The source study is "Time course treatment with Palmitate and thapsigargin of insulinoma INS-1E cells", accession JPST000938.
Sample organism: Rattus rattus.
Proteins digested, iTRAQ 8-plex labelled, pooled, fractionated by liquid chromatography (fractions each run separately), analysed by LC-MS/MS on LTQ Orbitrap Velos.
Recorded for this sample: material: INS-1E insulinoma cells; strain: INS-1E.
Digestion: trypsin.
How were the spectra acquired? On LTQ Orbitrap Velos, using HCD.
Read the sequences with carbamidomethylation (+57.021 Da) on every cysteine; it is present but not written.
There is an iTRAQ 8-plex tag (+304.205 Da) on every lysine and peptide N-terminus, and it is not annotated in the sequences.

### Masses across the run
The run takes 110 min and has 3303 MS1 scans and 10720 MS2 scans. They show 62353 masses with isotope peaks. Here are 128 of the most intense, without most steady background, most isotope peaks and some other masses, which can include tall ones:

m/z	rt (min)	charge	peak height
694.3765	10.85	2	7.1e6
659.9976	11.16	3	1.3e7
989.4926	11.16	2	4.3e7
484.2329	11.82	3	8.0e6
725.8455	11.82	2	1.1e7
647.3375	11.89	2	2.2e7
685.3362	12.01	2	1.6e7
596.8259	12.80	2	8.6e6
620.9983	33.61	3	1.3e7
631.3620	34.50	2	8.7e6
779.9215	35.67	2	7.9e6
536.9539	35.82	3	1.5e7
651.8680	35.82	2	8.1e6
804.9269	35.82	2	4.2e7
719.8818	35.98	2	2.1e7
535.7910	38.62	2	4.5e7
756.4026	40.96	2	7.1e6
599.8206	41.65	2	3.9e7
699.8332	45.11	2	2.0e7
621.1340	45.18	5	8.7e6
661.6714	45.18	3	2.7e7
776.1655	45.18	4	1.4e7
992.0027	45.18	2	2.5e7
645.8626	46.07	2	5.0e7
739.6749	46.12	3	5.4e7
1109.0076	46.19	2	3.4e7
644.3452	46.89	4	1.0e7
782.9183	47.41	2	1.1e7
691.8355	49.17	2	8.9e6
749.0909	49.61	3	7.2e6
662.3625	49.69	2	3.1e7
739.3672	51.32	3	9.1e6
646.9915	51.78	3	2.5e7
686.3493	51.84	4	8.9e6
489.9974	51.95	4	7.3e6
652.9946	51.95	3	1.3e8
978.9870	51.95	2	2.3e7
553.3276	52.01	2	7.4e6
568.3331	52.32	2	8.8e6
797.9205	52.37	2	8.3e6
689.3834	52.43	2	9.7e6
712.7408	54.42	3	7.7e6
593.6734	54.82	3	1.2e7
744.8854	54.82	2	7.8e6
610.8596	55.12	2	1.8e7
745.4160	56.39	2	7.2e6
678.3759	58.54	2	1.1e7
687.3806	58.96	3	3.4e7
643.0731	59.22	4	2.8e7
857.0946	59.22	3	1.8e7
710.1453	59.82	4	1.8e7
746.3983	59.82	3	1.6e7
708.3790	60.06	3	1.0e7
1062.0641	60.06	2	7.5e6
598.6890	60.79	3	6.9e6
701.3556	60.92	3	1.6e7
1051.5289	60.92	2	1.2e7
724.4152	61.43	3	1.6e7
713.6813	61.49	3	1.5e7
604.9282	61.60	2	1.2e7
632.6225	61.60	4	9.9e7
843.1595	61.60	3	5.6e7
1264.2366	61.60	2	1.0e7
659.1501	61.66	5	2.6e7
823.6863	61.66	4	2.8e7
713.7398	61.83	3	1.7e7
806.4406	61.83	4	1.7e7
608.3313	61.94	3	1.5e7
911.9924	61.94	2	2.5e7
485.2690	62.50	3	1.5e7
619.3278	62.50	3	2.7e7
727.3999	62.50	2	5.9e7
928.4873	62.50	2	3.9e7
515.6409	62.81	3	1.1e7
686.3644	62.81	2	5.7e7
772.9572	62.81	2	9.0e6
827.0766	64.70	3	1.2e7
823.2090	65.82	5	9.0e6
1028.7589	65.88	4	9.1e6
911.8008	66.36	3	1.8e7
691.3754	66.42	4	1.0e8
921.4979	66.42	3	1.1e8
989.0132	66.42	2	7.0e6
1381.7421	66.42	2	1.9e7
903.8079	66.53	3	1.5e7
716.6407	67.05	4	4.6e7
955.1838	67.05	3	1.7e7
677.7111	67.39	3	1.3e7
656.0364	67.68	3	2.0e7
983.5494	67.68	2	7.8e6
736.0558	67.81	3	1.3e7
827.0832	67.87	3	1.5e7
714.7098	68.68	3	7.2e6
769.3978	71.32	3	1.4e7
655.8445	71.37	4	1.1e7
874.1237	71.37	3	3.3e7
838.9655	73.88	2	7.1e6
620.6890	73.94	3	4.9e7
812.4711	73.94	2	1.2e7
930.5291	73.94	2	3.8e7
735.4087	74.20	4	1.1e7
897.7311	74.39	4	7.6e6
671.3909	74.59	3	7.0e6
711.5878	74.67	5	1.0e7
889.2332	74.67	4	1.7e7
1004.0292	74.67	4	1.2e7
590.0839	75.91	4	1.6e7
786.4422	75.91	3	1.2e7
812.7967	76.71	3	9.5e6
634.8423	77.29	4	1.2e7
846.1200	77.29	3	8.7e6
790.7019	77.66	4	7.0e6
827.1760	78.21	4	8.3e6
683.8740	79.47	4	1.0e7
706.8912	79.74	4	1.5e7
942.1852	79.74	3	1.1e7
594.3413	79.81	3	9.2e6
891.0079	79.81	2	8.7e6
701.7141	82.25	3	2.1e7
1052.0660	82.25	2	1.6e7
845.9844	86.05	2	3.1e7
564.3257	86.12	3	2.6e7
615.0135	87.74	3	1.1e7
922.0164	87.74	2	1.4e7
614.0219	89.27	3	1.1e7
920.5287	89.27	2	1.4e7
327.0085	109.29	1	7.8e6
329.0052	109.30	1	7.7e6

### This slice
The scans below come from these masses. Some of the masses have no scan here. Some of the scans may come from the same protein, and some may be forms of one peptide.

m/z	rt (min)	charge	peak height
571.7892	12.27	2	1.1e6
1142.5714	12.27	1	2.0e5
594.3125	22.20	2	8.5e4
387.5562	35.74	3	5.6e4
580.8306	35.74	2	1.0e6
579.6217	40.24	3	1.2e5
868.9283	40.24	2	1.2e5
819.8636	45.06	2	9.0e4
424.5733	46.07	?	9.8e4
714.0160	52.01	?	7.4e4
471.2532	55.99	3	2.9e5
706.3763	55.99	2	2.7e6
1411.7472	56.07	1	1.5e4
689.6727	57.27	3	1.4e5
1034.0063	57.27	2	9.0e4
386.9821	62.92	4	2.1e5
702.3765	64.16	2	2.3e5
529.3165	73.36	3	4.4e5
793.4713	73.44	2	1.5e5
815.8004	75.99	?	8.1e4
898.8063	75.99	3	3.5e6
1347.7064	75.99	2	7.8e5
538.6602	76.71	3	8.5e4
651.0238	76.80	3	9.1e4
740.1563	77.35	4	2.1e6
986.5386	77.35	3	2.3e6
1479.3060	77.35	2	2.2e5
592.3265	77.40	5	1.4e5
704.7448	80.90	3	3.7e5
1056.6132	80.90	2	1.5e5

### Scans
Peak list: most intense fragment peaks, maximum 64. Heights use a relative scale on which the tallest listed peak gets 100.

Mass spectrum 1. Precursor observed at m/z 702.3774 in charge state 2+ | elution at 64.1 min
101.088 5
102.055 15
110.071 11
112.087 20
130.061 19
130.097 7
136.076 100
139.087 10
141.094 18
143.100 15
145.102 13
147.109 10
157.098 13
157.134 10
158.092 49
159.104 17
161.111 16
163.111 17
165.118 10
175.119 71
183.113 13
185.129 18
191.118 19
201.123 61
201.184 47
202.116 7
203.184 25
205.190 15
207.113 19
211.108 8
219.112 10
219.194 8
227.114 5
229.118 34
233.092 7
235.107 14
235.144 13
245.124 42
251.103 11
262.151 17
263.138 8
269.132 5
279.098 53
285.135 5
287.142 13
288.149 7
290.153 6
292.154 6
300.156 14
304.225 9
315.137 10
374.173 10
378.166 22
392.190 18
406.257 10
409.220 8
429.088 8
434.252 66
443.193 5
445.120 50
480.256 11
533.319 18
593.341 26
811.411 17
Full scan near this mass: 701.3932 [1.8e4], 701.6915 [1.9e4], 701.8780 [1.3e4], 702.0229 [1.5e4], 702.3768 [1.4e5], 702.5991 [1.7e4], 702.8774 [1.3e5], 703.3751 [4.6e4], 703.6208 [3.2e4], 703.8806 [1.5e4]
Ion assignments: 175.119 = y1 | 262.151 = y2 | 409.220 = y3 | 480.256 = y4 | 593.341 = y5 | 434.252 = b1 | 533.319 = b2 | 811.411 = b4 | 158.092 = y1-NH3 | 245.124 = y2-NH3 | 392.190 = y3-NH3 | 406.257 = a1 | 300.156 = int DIA | 378.166 = int VYD | 102.055 = Imm-E | 112.087 = Imm-R-NH3 | 136.076 = Imm-Y
Best candidate: EVYDIAFSR
How sure: confident
From: DDB1- and CUL4-associated factor 7 (Dcaf7, A6HJZ8, Rattus norvegicus)

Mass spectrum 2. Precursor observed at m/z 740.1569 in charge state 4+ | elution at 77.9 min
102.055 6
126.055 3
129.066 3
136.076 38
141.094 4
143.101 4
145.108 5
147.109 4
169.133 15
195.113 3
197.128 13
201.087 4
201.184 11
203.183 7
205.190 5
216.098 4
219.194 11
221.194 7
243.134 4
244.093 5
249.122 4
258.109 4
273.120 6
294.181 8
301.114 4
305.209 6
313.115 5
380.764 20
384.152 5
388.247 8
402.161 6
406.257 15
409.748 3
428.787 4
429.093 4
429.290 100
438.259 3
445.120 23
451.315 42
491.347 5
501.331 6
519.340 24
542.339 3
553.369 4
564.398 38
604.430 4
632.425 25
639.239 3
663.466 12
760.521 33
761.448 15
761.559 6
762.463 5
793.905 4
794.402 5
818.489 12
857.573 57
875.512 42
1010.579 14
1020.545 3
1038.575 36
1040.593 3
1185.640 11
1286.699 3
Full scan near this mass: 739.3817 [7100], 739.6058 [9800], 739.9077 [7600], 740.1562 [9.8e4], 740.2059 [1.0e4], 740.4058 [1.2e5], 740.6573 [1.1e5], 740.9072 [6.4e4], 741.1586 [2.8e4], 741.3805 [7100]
Ion assignments: 451.315 = y1 | 564.398 = y2 | 663.466 = y3 | 760.521 = y4 | 380.764 = y4(2+) | 857.573 = y5 | 429.290 = y5(2+) | 406.257 = b1 | 519.340 = b2 | 632.425 = b3 | 818.489 = b5 | 875.512 = b6 | 1038.575 = b7 | 1185.640 = b8 | 1286.699 = b9 | 501.331 = b2-H2O | 491.347 = a2 | 604.430 = a3 | 1010.579 = a7 | 129.066 = int GA | 169.133 = int PV-CO | 195.113 = int PP | 197.128 = int PV | 201.087 = int AE | 216.098 = int SGA | 243.134 = int LE | 244.093 = int NE | 249.122 = int FT | 258.109 = int GAE | 273.120 = int TGN | 294.181 = int PPV | 301.114 = int GNE | 402.161 = int TGNE | 102.055 = Imm-E | 136.076 = Imm-Y | 305.209 = intact tag
Best candidate: TLLEGGYFTGNEGSGAELPPVLK
How sure: confident
From: DNA mismatch repair protein (Msh6, D4A0U9, Rattus norvegicus)

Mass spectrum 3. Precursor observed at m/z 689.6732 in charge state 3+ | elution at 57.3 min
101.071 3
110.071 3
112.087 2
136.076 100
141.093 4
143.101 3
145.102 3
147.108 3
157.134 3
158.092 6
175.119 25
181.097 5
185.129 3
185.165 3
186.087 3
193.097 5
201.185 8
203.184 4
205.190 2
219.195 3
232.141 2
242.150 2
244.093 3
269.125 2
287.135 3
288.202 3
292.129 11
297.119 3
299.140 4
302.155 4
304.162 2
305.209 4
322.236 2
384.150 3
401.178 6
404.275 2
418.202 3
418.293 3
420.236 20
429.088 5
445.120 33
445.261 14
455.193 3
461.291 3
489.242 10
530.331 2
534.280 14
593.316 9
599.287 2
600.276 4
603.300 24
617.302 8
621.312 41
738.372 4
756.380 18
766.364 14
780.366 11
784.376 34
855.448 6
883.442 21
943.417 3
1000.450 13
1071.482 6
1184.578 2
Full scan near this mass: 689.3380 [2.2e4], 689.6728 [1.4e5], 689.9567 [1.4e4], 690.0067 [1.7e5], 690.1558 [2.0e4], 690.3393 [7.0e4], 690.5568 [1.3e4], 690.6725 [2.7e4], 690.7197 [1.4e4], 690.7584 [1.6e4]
Ion assignments: 175.119 = y1 | 304.162 = y2 | 418.202 = y3 | 489.242 = y4 | 617.302 = y5 | 780.366 = y6 | 943.417 = y7 | 1000.450 = y8 | 1071.482 = y9 | 1184.578 = y10 | 420.236 = b1 | 534.280 = b2 | 621.312 = b3 | 784.376 = b4 | 883.442 = b5 | 158.092 = y1-NH3 | 287.135 = y2-NH3 | 401.178 = y3-NH3 | 599.287 = y5-H2O | 600.276 = y5-NH3 | 603.300 = b3-H2O | 766.364 = b4-H2O | 593.316 = a3 | 756.380 = a4 | 855.448 = a5 | 157.134 = int IA-CO | 185.129 = int IA | 186.087 = int AN | 242.150 = int IAG | 244.093 = int NE | 292.129 = int YQ | 384.150 = int GYY | 455.193 = int YYQ | 101.071 = Imm-Q | 112.087 = Imm-R-NH3 | 136.076 = Imm-Y | 305.209 = intact tag
Best candidate: DNSYVIAGYYQANER
How sure: confident
From: ER membrane protein complex subunit 8 (Emc8, Q5FVL2, Rattus norvegicus)

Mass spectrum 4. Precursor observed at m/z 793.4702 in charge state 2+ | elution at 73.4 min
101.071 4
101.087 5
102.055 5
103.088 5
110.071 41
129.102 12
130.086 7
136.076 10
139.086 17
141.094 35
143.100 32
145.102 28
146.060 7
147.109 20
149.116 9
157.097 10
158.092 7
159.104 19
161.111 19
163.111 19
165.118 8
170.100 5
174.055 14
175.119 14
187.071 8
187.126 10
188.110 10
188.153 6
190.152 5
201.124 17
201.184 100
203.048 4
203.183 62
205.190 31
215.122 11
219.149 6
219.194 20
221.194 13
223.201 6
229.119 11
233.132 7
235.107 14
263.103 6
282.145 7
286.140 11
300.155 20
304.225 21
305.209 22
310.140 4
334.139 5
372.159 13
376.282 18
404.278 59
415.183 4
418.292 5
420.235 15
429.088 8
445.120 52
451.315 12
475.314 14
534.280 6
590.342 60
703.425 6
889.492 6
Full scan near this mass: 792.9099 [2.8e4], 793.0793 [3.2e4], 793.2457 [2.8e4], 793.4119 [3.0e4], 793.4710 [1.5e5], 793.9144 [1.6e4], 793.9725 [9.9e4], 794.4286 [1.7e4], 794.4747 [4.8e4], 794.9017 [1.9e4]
Ion assignments: 451.315 = y1 | 404.278 = b1 | 475.314 = b2 | 590.342 = b3 | 703.425 = b4 | 889.492 = b6 | 376.282 = a1 | 305.209 = intact tag
Best candidate: VADLADFVK
How sure: confident
From: Mitochondrial intermediate peptidase (Mipep, Q01992, Rattus norvegicus)

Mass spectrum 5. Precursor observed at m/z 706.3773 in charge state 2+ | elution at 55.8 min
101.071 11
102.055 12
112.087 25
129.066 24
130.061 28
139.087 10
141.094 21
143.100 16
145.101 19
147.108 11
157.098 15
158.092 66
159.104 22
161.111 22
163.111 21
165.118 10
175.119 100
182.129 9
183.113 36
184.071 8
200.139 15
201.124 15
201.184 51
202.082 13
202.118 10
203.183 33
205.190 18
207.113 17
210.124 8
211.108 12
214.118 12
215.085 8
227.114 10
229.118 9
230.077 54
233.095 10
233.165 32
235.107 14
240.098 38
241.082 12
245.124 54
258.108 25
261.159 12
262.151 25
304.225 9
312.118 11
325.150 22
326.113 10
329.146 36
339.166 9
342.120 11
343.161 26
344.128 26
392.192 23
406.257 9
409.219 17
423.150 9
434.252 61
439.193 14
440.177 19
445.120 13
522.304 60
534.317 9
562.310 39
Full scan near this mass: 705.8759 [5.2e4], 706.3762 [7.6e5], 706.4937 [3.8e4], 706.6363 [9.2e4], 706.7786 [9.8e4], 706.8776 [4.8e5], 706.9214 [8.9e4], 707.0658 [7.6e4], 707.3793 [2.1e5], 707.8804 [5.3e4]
Ion assignments: 175.119 = y1 | 262.151 = y2 | 409.219 = y3 | 522.304 = y4 | 434.252 = b1 | 562.310 = b2 | 158.092 = y1-NH3 | 245.124 = y2-NH3 | 392.192 = y3-NH3 | 406.257 = a1 | 534.317 = a2 | 329.146 = int VND | 343.161 = int NDL | 101.071 = Imm-Q | 102.055 = Imm-E | 112.087 = Imm-R-NH3
Best candidate: EQVNDLFSR
How sure: confident
From: General transcription factor II-I (Gtf2i, Q5U2Y1, Rattus norvegicus)

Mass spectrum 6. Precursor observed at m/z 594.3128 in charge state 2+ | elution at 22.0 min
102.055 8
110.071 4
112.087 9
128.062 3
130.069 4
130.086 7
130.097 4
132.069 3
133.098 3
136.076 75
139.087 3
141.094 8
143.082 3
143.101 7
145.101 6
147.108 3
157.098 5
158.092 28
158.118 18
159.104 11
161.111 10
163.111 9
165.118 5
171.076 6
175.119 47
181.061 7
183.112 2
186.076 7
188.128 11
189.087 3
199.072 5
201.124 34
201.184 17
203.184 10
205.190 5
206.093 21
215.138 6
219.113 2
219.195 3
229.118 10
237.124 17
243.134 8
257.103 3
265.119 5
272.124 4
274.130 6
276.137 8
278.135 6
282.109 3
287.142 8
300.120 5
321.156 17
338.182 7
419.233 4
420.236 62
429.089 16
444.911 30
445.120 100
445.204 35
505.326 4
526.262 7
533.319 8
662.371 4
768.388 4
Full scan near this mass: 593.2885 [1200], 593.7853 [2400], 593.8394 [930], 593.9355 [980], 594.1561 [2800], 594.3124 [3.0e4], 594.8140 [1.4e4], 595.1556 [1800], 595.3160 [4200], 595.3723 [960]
Ion assignments: 175.119 = y1 | 338.182 = y2 | 526.262 = y4 | 768.388 = y6 | 420.236 = b1 | 533.319 = b2 | 662.371 = b3 | 158.092 = y1-NH3 | 321.156 = y2-NH3 | 505.326 = a2 | 102.055 = Imm-E | 112.087 = Imm-R-NH3 | 136.076 = Imm-Y
Best candidate: DIESTYR
How sure: confident
From: dual-specificity kinase (Clk4, A0ABK0LU04, Rattus norvegicus)

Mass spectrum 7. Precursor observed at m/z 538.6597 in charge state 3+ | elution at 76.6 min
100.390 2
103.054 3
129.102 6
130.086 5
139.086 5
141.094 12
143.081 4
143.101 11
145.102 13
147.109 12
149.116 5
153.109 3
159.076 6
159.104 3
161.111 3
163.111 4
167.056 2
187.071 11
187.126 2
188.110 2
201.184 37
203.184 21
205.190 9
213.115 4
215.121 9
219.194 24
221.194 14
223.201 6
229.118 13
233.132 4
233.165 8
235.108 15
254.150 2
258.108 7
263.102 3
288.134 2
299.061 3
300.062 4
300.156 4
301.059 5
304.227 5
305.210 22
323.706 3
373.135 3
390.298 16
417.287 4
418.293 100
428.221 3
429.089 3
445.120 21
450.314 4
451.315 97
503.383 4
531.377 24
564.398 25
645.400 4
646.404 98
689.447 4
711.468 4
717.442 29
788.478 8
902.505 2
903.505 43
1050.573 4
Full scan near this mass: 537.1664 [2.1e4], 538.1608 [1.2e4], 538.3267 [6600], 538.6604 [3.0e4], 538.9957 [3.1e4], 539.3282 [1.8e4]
Ion assignments: 451.315 = y1 | 564.398 = y2 | 711.468 = y3 | 418.293 = b1 | 531.377 = b2 | 646.404 = b3 | 717.442 = b4 | 788.478 = b5 | 903.505 = b6 | 1050.573 = b7 | 390.298 = a1 | 503.383 = a2 | 689.447 = a4 | 143.081 = int AA | 159.076 = int DA-CO | 187.071 = int DA | 229.118 = int LD | 235.108 = int DF-CO | 258.108 = int DAA | 263.102 = int DF | 300.156 = int LDA | 373.135 = int DAAD | 305.210 = intact tag
Best candidate: ILDAADFIK
How sure: confident
From: a variant or close relative of General transcription factor II-I (Gtf2i, Q5U2Y1, Rattus norvegicus)

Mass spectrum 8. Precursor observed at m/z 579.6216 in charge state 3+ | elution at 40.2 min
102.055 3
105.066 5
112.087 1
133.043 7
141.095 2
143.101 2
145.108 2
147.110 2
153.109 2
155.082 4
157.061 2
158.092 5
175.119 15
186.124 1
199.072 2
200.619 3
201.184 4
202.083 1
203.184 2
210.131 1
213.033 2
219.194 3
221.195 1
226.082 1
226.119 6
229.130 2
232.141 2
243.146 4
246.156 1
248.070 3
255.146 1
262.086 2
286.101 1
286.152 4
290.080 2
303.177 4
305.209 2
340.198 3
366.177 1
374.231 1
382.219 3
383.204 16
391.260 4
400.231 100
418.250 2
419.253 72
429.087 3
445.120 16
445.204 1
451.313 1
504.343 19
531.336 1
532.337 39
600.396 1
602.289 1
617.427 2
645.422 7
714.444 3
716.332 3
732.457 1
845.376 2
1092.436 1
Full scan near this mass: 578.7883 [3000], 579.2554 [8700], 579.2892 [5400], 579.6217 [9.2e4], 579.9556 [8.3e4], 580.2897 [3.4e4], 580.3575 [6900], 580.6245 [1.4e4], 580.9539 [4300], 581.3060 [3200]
Ion assignments: 175.119 = y1 | 246.156 = y2 | 303.177 = y3 | 400.231 = y4 | 200.619 = y4(2+) | 602.289 = y6 | 716.332 = y7 | 845.376 = y8 | 1092.436 = y10 | 419.253 = b1 | 532.337 = b2 | 645.422 = b3 | 732.457 = b4 | 158.092 = y1-NH3 | 229.130 = y2-NH3 | 286.152 = y3-NH3 | 382.219 = y4-H2O | 383.204 = y4-NH3 | 714.444 = b4-H2O | 391.260 = a1 | 504.343 = a2 | 617.427 = a3 | 155.082 = int PG | 202.083 = int NS | 226.119 = int PGA | 248.070 = int SC | 262.086 = int CE-CO | 290.080 = int CE | 102.055 = Imm-E | 112.087 = Imm-R-NH3 | 133.043 = Imm-C(cam) | 305.209 = intact tag
Best candidate: NLLSCENSDPGAR
How sure: confident
From: Glutamate decarboxylase 1 (Gad1, P18088, Rattus norvegicus)

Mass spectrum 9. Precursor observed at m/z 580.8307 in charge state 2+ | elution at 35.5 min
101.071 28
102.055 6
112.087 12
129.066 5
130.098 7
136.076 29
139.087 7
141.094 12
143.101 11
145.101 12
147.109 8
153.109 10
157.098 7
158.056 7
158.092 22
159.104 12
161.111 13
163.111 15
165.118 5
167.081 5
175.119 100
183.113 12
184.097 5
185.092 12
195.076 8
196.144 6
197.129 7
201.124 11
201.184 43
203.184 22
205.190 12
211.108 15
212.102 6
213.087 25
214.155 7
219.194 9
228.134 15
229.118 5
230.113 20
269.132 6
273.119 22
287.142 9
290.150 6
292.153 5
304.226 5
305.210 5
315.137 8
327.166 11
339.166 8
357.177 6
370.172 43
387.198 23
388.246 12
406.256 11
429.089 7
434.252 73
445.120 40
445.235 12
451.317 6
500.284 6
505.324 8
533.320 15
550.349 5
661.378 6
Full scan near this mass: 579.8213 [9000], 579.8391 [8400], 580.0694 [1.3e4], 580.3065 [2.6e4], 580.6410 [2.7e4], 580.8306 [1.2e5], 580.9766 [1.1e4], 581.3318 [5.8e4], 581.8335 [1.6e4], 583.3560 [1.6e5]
Ion assignments: 175.119 = y1 | 290.150 = y2 | 387.198 = y3 | 500.284 = y4 | 434.252 = b1 | 533.320 = b2 | 661.378 = b3 | 158.092 = y1-NH3 | 273.119 = y2-NH3 | 370.172 = y3-NH3 | 406.256 = a1 | 505.324 = a2 | 101.071 = Imm-Q | 102.055 = Imm-E | 112.087 = Imm-R-NH3 | 305.210 = intact tag
Best candidate: EVQLPDR
How sure: confident
From: Insulin-degrading enzyme (Ide, P35559, Rattus norvegicus)

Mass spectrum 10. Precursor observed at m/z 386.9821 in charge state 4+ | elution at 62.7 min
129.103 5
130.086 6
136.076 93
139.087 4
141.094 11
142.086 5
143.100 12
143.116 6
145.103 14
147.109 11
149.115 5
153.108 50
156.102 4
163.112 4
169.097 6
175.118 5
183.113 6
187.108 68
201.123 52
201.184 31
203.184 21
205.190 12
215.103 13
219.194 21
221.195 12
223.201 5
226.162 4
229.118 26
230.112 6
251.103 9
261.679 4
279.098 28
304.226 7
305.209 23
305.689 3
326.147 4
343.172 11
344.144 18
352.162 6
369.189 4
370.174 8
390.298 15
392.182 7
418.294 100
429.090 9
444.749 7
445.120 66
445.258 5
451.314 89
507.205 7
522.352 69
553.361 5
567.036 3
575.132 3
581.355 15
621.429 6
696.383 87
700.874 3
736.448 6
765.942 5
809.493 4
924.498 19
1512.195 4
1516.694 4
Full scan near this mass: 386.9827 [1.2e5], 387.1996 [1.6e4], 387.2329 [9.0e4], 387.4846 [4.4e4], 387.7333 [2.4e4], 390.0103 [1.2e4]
Ion assignments: 451.314 = y1 | 226.162 = y1(2+) | 522.352 = y2 | 261.679 = y2(2+) | 621.429 = y3 | 736.448 = y4 | 418.294 = b1 | 581.355 = b2 | 696.383 = b3 | 924.498 = b5 | 390.298 = a1 | 553.361 = a2 | 187.108 = int DV-CO | 201.123 = int DI-CO | 215.103 = int DV | 229.118 = int DI | 251.103 = int YD-CO | 279.098 = int YD | 344.144 = int DID | 392.182 = int YDI | 507.205 = int YDID | 136.076 = Imm-Y | 305.209 = intact tag
Best candidate: LYDIDVAK
How sure: confident
From: Large ribosomal subunit protein uL23 (Rpl23a, P62752, Rattus norvegicus)

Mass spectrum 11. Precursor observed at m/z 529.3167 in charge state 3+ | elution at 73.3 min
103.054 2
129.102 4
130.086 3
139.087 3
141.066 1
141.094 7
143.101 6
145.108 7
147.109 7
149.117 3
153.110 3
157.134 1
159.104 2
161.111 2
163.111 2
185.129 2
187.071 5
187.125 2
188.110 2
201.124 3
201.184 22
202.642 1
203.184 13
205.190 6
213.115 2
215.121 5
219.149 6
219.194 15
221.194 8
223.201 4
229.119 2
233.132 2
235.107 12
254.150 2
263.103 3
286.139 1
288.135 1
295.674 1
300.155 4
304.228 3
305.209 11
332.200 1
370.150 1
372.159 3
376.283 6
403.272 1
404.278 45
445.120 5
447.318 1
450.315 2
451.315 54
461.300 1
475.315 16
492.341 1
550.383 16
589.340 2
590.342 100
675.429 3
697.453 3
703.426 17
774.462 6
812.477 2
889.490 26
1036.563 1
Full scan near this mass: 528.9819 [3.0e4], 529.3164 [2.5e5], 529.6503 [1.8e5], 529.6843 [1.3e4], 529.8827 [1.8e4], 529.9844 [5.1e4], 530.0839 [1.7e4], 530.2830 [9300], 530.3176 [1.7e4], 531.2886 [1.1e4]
Same neutral mass as scan 4, in a different charge state and at about the same time. Shared peaks include scan 4's b1, b2, b3, b4, b6 and y1.
Ion assignments: 451.315 = y1 | 550.383 = y2 | 697.453 = y3 | 812.477 = y4 | 404.278 = b1 | 475.315 = b2 | 590.342 = b3 | 703.426 = b4 | 774.462 = b5 | 889.490 = b6 | 1036.563 = b7 | 376.283 = a1 | 447.318 = a2 | 675.429 = a4 | 157.134 = int LA-CO | 185.129 = int LA | 187.071 = int AD | 201.124 = int DL-CO | 229.119 = int DL | 235.107 = int DF-CO | 263.103 = int DF | 300.155 = int ADL | 305.209 = intact tag
Best candidate: VADLADFVK
How sure: confident
From: Mitochondrial intermediate peptidase (Mipep, Q01992, Rattus norvegicus)

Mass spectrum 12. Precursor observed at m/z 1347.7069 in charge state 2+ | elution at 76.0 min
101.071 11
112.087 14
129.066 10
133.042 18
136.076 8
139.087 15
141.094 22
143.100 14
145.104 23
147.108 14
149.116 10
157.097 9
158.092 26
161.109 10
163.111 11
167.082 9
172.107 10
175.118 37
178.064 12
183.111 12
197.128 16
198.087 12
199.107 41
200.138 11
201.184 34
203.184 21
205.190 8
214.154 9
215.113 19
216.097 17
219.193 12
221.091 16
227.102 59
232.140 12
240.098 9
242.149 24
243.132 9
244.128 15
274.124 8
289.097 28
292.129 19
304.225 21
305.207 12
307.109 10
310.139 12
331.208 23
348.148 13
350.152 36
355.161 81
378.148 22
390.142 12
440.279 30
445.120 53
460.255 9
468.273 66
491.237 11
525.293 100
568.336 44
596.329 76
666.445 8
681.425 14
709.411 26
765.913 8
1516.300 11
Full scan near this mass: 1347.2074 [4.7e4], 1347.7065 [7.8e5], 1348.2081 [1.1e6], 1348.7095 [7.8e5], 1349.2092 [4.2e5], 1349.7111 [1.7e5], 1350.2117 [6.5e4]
Ion assignments: 175.118 = y1 | 232.140 = y2 | 331.208 = y3 | 460.255 = y4 | 468.273 = b1 | 525.293 = b2 | 596.329 = b3 | 709.411 = b4 | 158.092 = y1-NH3 | 215.113 = y2-NH3 | 440.279 = a1 | 568.336 = a3 | 681.425 = a4 | 242.149 = int GAL | 355.161 = int PEQ | 390.142 = int CQT | 101.071 = Imm-Q | 112.087 = Imm-R-NH3 | 133.042 = Imm-C(cam) | 136.076 = Imm-Y | 305.207 = intact tag
Best candidate: YGALVICQTPEQITNLEEVGR
How sure: probable
From: Elongation factor Ts, mitochondrial (Tsfm, Q9QYU2, Rattus norvegicus)

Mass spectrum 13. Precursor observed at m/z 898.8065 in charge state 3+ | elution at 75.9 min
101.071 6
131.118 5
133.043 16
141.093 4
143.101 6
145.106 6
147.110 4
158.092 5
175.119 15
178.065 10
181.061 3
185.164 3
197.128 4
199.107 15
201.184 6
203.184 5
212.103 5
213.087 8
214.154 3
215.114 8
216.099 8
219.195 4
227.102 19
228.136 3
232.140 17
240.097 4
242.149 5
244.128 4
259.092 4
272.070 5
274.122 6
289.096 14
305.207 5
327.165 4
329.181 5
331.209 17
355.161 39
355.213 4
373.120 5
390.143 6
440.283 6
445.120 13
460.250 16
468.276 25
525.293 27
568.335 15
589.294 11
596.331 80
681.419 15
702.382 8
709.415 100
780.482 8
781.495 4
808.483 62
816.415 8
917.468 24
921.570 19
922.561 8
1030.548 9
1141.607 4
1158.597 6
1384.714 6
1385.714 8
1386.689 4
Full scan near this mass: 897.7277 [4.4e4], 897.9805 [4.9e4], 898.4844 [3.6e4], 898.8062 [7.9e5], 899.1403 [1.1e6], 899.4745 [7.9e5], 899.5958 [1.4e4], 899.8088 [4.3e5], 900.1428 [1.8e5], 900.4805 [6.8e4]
Same neutral mass as scan 12, in a different charge state and at about the same time. Shared peaks include scan 12's b1, b2, b3, b4, y1, y2, y3 and y4.
Ion assignments: 175.119 = y1 | 232.140 = y2 | 331.209 = y3 | 460.250 = y4 | 589.294 = y5 | 702.382 = y6 | 816.415 = y7 | 917.468 = y8 | 1030.548 = y9 | 1158.597 = y10 | 1384.714 = y12 | 468.276 = b1 | 525.293 = b2 | 596.331 = b3 | 709.415 = b4 | 808.483 = b5 | 921.570 = b6 | 158.092 = y1-NH3 | 215.114 = y2-NH3 | 1141.607 = y10-NH3 | 440.283 = a1 | 568.335 = a3 | 681.419 = a4 | 780.482 = a5 | 199.107 = int TP | 214.154 = int QI-CO | 216.099 = int TN | 227.102 = int PE | 228.136 = int NL | 242.149 = int QI | 259.092 = int EE | 274.122 = int IC | 289.096 = int CQ | 327.165 = int QTP | 329.181 = int ITN | 355.161 = int PEQ | 390.143 = int CQT | 101.071 = Imm-Q | 133.043 = Imm-C(cam) | 305.207 = intact tag | 781.495 = a5 iso1 | 922.561 = b6 iso1 | 1385.714 = y12 iso1
Best candidate: YGALVICQTPEQITNLEEVGR
How sure: confident
From: Elongation factor Ts, mitochondrial (Tsfm, Q9QYU2, Rattus norvegicus)

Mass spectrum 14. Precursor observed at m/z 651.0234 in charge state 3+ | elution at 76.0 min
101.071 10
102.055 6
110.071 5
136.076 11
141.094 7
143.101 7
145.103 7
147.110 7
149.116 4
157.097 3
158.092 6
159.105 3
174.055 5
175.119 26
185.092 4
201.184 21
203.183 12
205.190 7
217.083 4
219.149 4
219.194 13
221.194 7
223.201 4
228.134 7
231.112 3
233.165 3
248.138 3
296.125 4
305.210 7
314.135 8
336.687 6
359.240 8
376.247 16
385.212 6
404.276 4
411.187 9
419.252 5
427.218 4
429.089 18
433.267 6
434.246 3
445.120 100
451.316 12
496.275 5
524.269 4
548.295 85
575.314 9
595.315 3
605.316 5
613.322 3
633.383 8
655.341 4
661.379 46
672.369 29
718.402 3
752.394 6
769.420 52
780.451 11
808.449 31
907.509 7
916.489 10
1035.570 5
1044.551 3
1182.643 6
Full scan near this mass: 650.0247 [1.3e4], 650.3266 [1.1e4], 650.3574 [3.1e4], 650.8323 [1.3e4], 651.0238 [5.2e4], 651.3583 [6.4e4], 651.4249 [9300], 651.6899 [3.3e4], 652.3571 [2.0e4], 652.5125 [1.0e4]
Ion assignments: 175.119 = y1 | 359.240 = y3 | 575.314 = y5 | 672.369 = y6 | 336.687 = y6(2+) | 769.420 = y7 | 385.212 = y7(2+) | 916.489 = y8 | 1044.551 = y9 | 376.247 = b1 | 433.267 = b2 | 548.295 = b3 | 661.379 = b4 | 808.449 = b5 | 907.509 = b6 | 1035.570 = b7 | 1182.643 = b8 | 158.092 = y1-NH3 | 655.341 = y6-NH3 | 752.394 = y7-NH3 | 633.383 = a4 | 780.451 = a5 | 157.097 = int PS-CO | 185.092 = int PS | 217.083 = int SE | 228.134 = int VQ | 296.125 = int PSE-H2O | 314.135 = int PSE | 411.187 = int PPSE | 427.218 = int PSEL | 524.269 = int PPSEL | 595.315 = int PPSELA | 101.071 = Imm-Q | 102.055 = Imm-E | 305.210 = intact tag
Best candidate: AGDLFVQFPPSELAR
How sure: confident
From: TBC1 domain family member 20 (Tbc1d20, F7EVY6, Rattus norvegicus)

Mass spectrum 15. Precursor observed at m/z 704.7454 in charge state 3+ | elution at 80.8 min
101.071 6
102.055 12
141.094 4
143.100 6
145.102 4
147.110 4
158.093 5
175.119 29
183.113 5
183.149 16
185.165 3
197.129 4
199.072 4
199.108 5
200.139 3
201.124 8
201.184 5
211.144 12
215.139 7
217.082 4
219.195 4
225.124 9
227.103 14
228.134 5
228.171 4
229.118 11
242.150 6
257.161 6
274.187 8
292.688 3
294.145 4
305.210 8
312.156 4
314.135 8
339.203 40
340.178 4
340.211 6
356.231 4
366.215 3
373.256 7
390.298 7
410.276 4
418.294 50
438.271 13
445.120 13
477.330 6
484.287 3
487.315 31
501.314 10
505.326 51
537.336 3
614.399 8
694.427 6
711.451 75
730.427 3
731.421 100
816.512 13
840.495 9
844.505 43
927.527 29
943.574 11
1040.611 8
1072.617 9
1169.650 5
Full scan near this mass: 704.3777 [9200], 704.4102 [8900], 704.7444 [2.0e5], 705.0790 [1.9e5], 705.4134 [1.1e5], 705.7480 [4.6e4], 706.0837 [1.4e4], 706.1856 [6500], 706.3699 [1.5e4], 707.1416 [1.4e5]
Ion assignments: 175.119 = y1 | 274.187 = y2 | 373.256 = y3 | 501.314 = y4 | 614.399 = y5 | 711.451 = y6 | 356.231 = y6(2+) | 840.495 = y7 | 927.527 = y8 | 1040.611 = y9 | 1169.650 = y10 | 418.294 = b1 | 505.326 = b2 | 731.421 = b4 | 844.505 = b5 | 943.574 = b6 | 1072.617 = b7 | 158.093 = y1-NH3 | 257.161 = y2-NH3 | 484.287 = y4-NH3 | 694.427 = y6-NH3 | 487.315 = b2-H2O | 390.298 = a1 | 477.330 = a2 | 816.512 = a5 | 183.113 = int LS-H2O | 183.149 = int PL-CO | 199.072 = int SE-H2O | 199.108 = int PE-CO | 200.139 = int QV-CO | 201.124 = int LS | 211.144 = int PL | 217.082 = int SE | 227.103 = int PE | 228.134 = int QV | 229.118 = int VE | 242.150 = int LQ | 314.135 = int SPE | 339.203 = int PLQ | 438.271 = int PLQV | 537.336 = int PLQVV | 101.071 = Imm-Q | 102.055 = Imm-E | 305.210 = intact tag | 340.211 = int PLQ iso1
Best candidate: LSPEIVELSEPLQVVR
How sure: confident
From: Transmembrane prolyl 4-hydroxylase (P4htm, A6I372, Rattus norvegicus)

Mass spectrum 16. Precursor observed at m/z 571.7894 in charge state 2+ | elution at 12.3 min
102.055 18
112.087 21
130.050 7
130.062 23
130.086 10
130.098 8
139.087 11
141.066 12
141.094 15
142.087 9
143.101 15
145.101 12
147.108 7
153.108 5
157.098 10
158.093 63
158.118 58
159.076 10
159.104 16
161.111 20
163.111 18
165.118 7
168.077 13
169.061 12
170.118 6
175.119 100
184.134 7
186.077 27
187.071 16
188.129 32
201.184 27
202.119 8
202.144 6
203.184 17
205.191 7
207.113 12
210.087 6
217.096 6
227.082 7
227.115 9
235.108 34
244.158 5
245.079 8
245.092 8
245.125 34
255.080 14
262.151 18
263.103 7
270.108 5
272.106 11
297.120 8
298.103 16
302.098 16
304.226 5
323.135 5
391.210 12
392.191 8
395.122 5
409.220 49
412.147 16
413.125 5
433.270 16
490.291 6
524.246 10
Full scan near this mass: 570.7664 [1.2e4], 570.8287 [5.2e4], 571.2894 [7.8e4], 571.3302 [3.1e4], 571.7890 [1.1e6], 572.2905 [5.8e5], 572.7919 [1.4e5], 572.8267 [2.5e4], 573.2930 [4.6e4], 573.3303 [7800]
Ion assignments: 175.119 = y1 | 262.151 = y2 | 409.220 = y3 | 524.246 = y4 | 433.270 = b1 | 490.291 = b2 | 158.093 = y1-NH3 | 245.125 = y2-NH3 | 391.210 = y3-H2O | 392.191 = y3-NH3 | 302.098 = int GED | 102.055 = Imm-E | 112.087 = Imm-R-NH3
Best candidate: QGEDFSR
How sure: confident
From: Golgi integral membrane protein 4 (Golim4, Q5BJK8, Rattus norvegicus)

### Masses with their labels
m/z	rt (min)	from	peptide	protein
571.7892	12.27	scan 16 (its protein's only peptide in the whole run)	QGEDFSR	Golim4 (rests on one peptide)
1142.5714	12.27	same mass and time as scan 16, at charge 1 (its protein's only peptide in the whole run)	QGEDFSR	Golim4 (rests on one peptide)
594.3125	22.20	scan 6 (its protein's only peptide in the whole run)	DIESTYR	Clk4 (rests on one peptide)
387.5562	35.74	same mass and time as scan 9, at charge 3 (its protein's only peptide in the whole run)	EVQLPDR	Ide (rests on one peptide)
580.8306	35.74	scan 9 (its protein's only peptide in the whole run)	EVQLPDR	Ide (rests on one peptide)
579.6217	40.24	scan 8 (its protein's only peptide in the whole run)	NLLSCENSDPGAR	Gad1 (rests on one peptide)
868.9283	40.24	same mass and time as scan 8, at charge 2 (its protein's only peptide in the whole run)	NLLSCENSDPGAR	Gad1 (rests on one peptide)
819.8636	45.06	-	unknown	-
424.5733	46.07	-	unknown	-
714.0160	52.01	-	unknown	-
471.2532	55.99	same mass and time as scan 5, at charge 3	EQVNDLFSR	Gtf2i
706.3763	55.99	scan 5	EQVNDLFSR	Gtf2i
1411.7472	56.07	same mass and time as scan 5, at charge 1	EQVNDLFSR	Gtf2i
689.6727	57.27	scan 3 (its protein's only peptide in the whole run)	DNSYVIAGYYQANER	Emc8 (rests on one peptide)
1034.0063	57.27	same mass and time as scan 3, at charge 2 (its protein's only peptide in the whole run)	DNSYVIAGYYQANER	Emc8 (rests on one peptide)
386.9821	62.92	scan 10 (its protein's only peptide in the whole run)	LYDIDVAK	Rpl23a (rests on one peptide)
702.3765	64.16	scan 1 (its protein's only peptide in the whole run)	EVYDIAFSR	Dcaf7 (rests on one peptide)
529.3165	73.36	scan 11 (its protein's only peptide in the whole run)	VADLADFVK	Mipep (rests on one peptide)
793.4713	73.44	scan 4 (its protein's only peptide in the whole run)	VADLADFVK	Mipep (rests on one peptide)
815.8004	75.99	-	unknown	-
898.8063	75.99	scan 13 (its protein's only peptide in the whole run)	YGALVICQTPEQITNLEEVGR	Tsfm (rests on one peptide)
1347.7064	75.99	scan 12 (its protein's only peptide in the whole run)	YGALVICQTPEQITNLEEVGR	Tsfm (rests on one peptide)
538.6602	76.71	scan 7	ILDAADFIK	a variant or close relative of Gtf2i
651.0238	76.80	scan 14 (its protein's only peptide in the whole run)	AGDLFVQFPPSELAR	Tbc1d20 (rests on one peptide)
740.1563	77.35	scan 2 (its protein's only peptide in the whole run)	TLLEGGYFTGNEGSGAELPPVLK	Msh6 (rests on one peptide)
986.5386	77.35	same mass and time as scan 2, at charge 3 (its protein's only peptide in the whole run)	TLLEGGYFTGNEGSGAELPPVLK	Msh6 (rests on one peptide)
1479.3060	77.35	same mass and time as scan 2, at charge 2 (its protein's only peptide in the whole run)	TLLEGGYFTGNEGSGAELPPVLK	Msh6 (rests on one peptide)
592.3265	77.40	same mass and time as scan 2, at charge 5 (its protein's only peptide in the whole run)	TLLEGGYFTGNEGSGAELPPVLK	Msh6 (rests on one peptide)
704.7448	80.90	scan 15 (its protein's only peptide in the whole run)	LSPEIVELSEPLQVVR	P4htm (rests on one peptide)
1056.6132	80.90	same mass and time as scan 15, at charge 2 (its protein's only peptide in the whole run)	LSPEIVELSEPLQVVR	P4htm (rests on one peptide)

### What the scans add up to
- Scans 5 and 7: 2 peptides of General transcription factor II-I (Gtf2i, Q5U2Y1, Rattus norvegicus) or of its close relatives.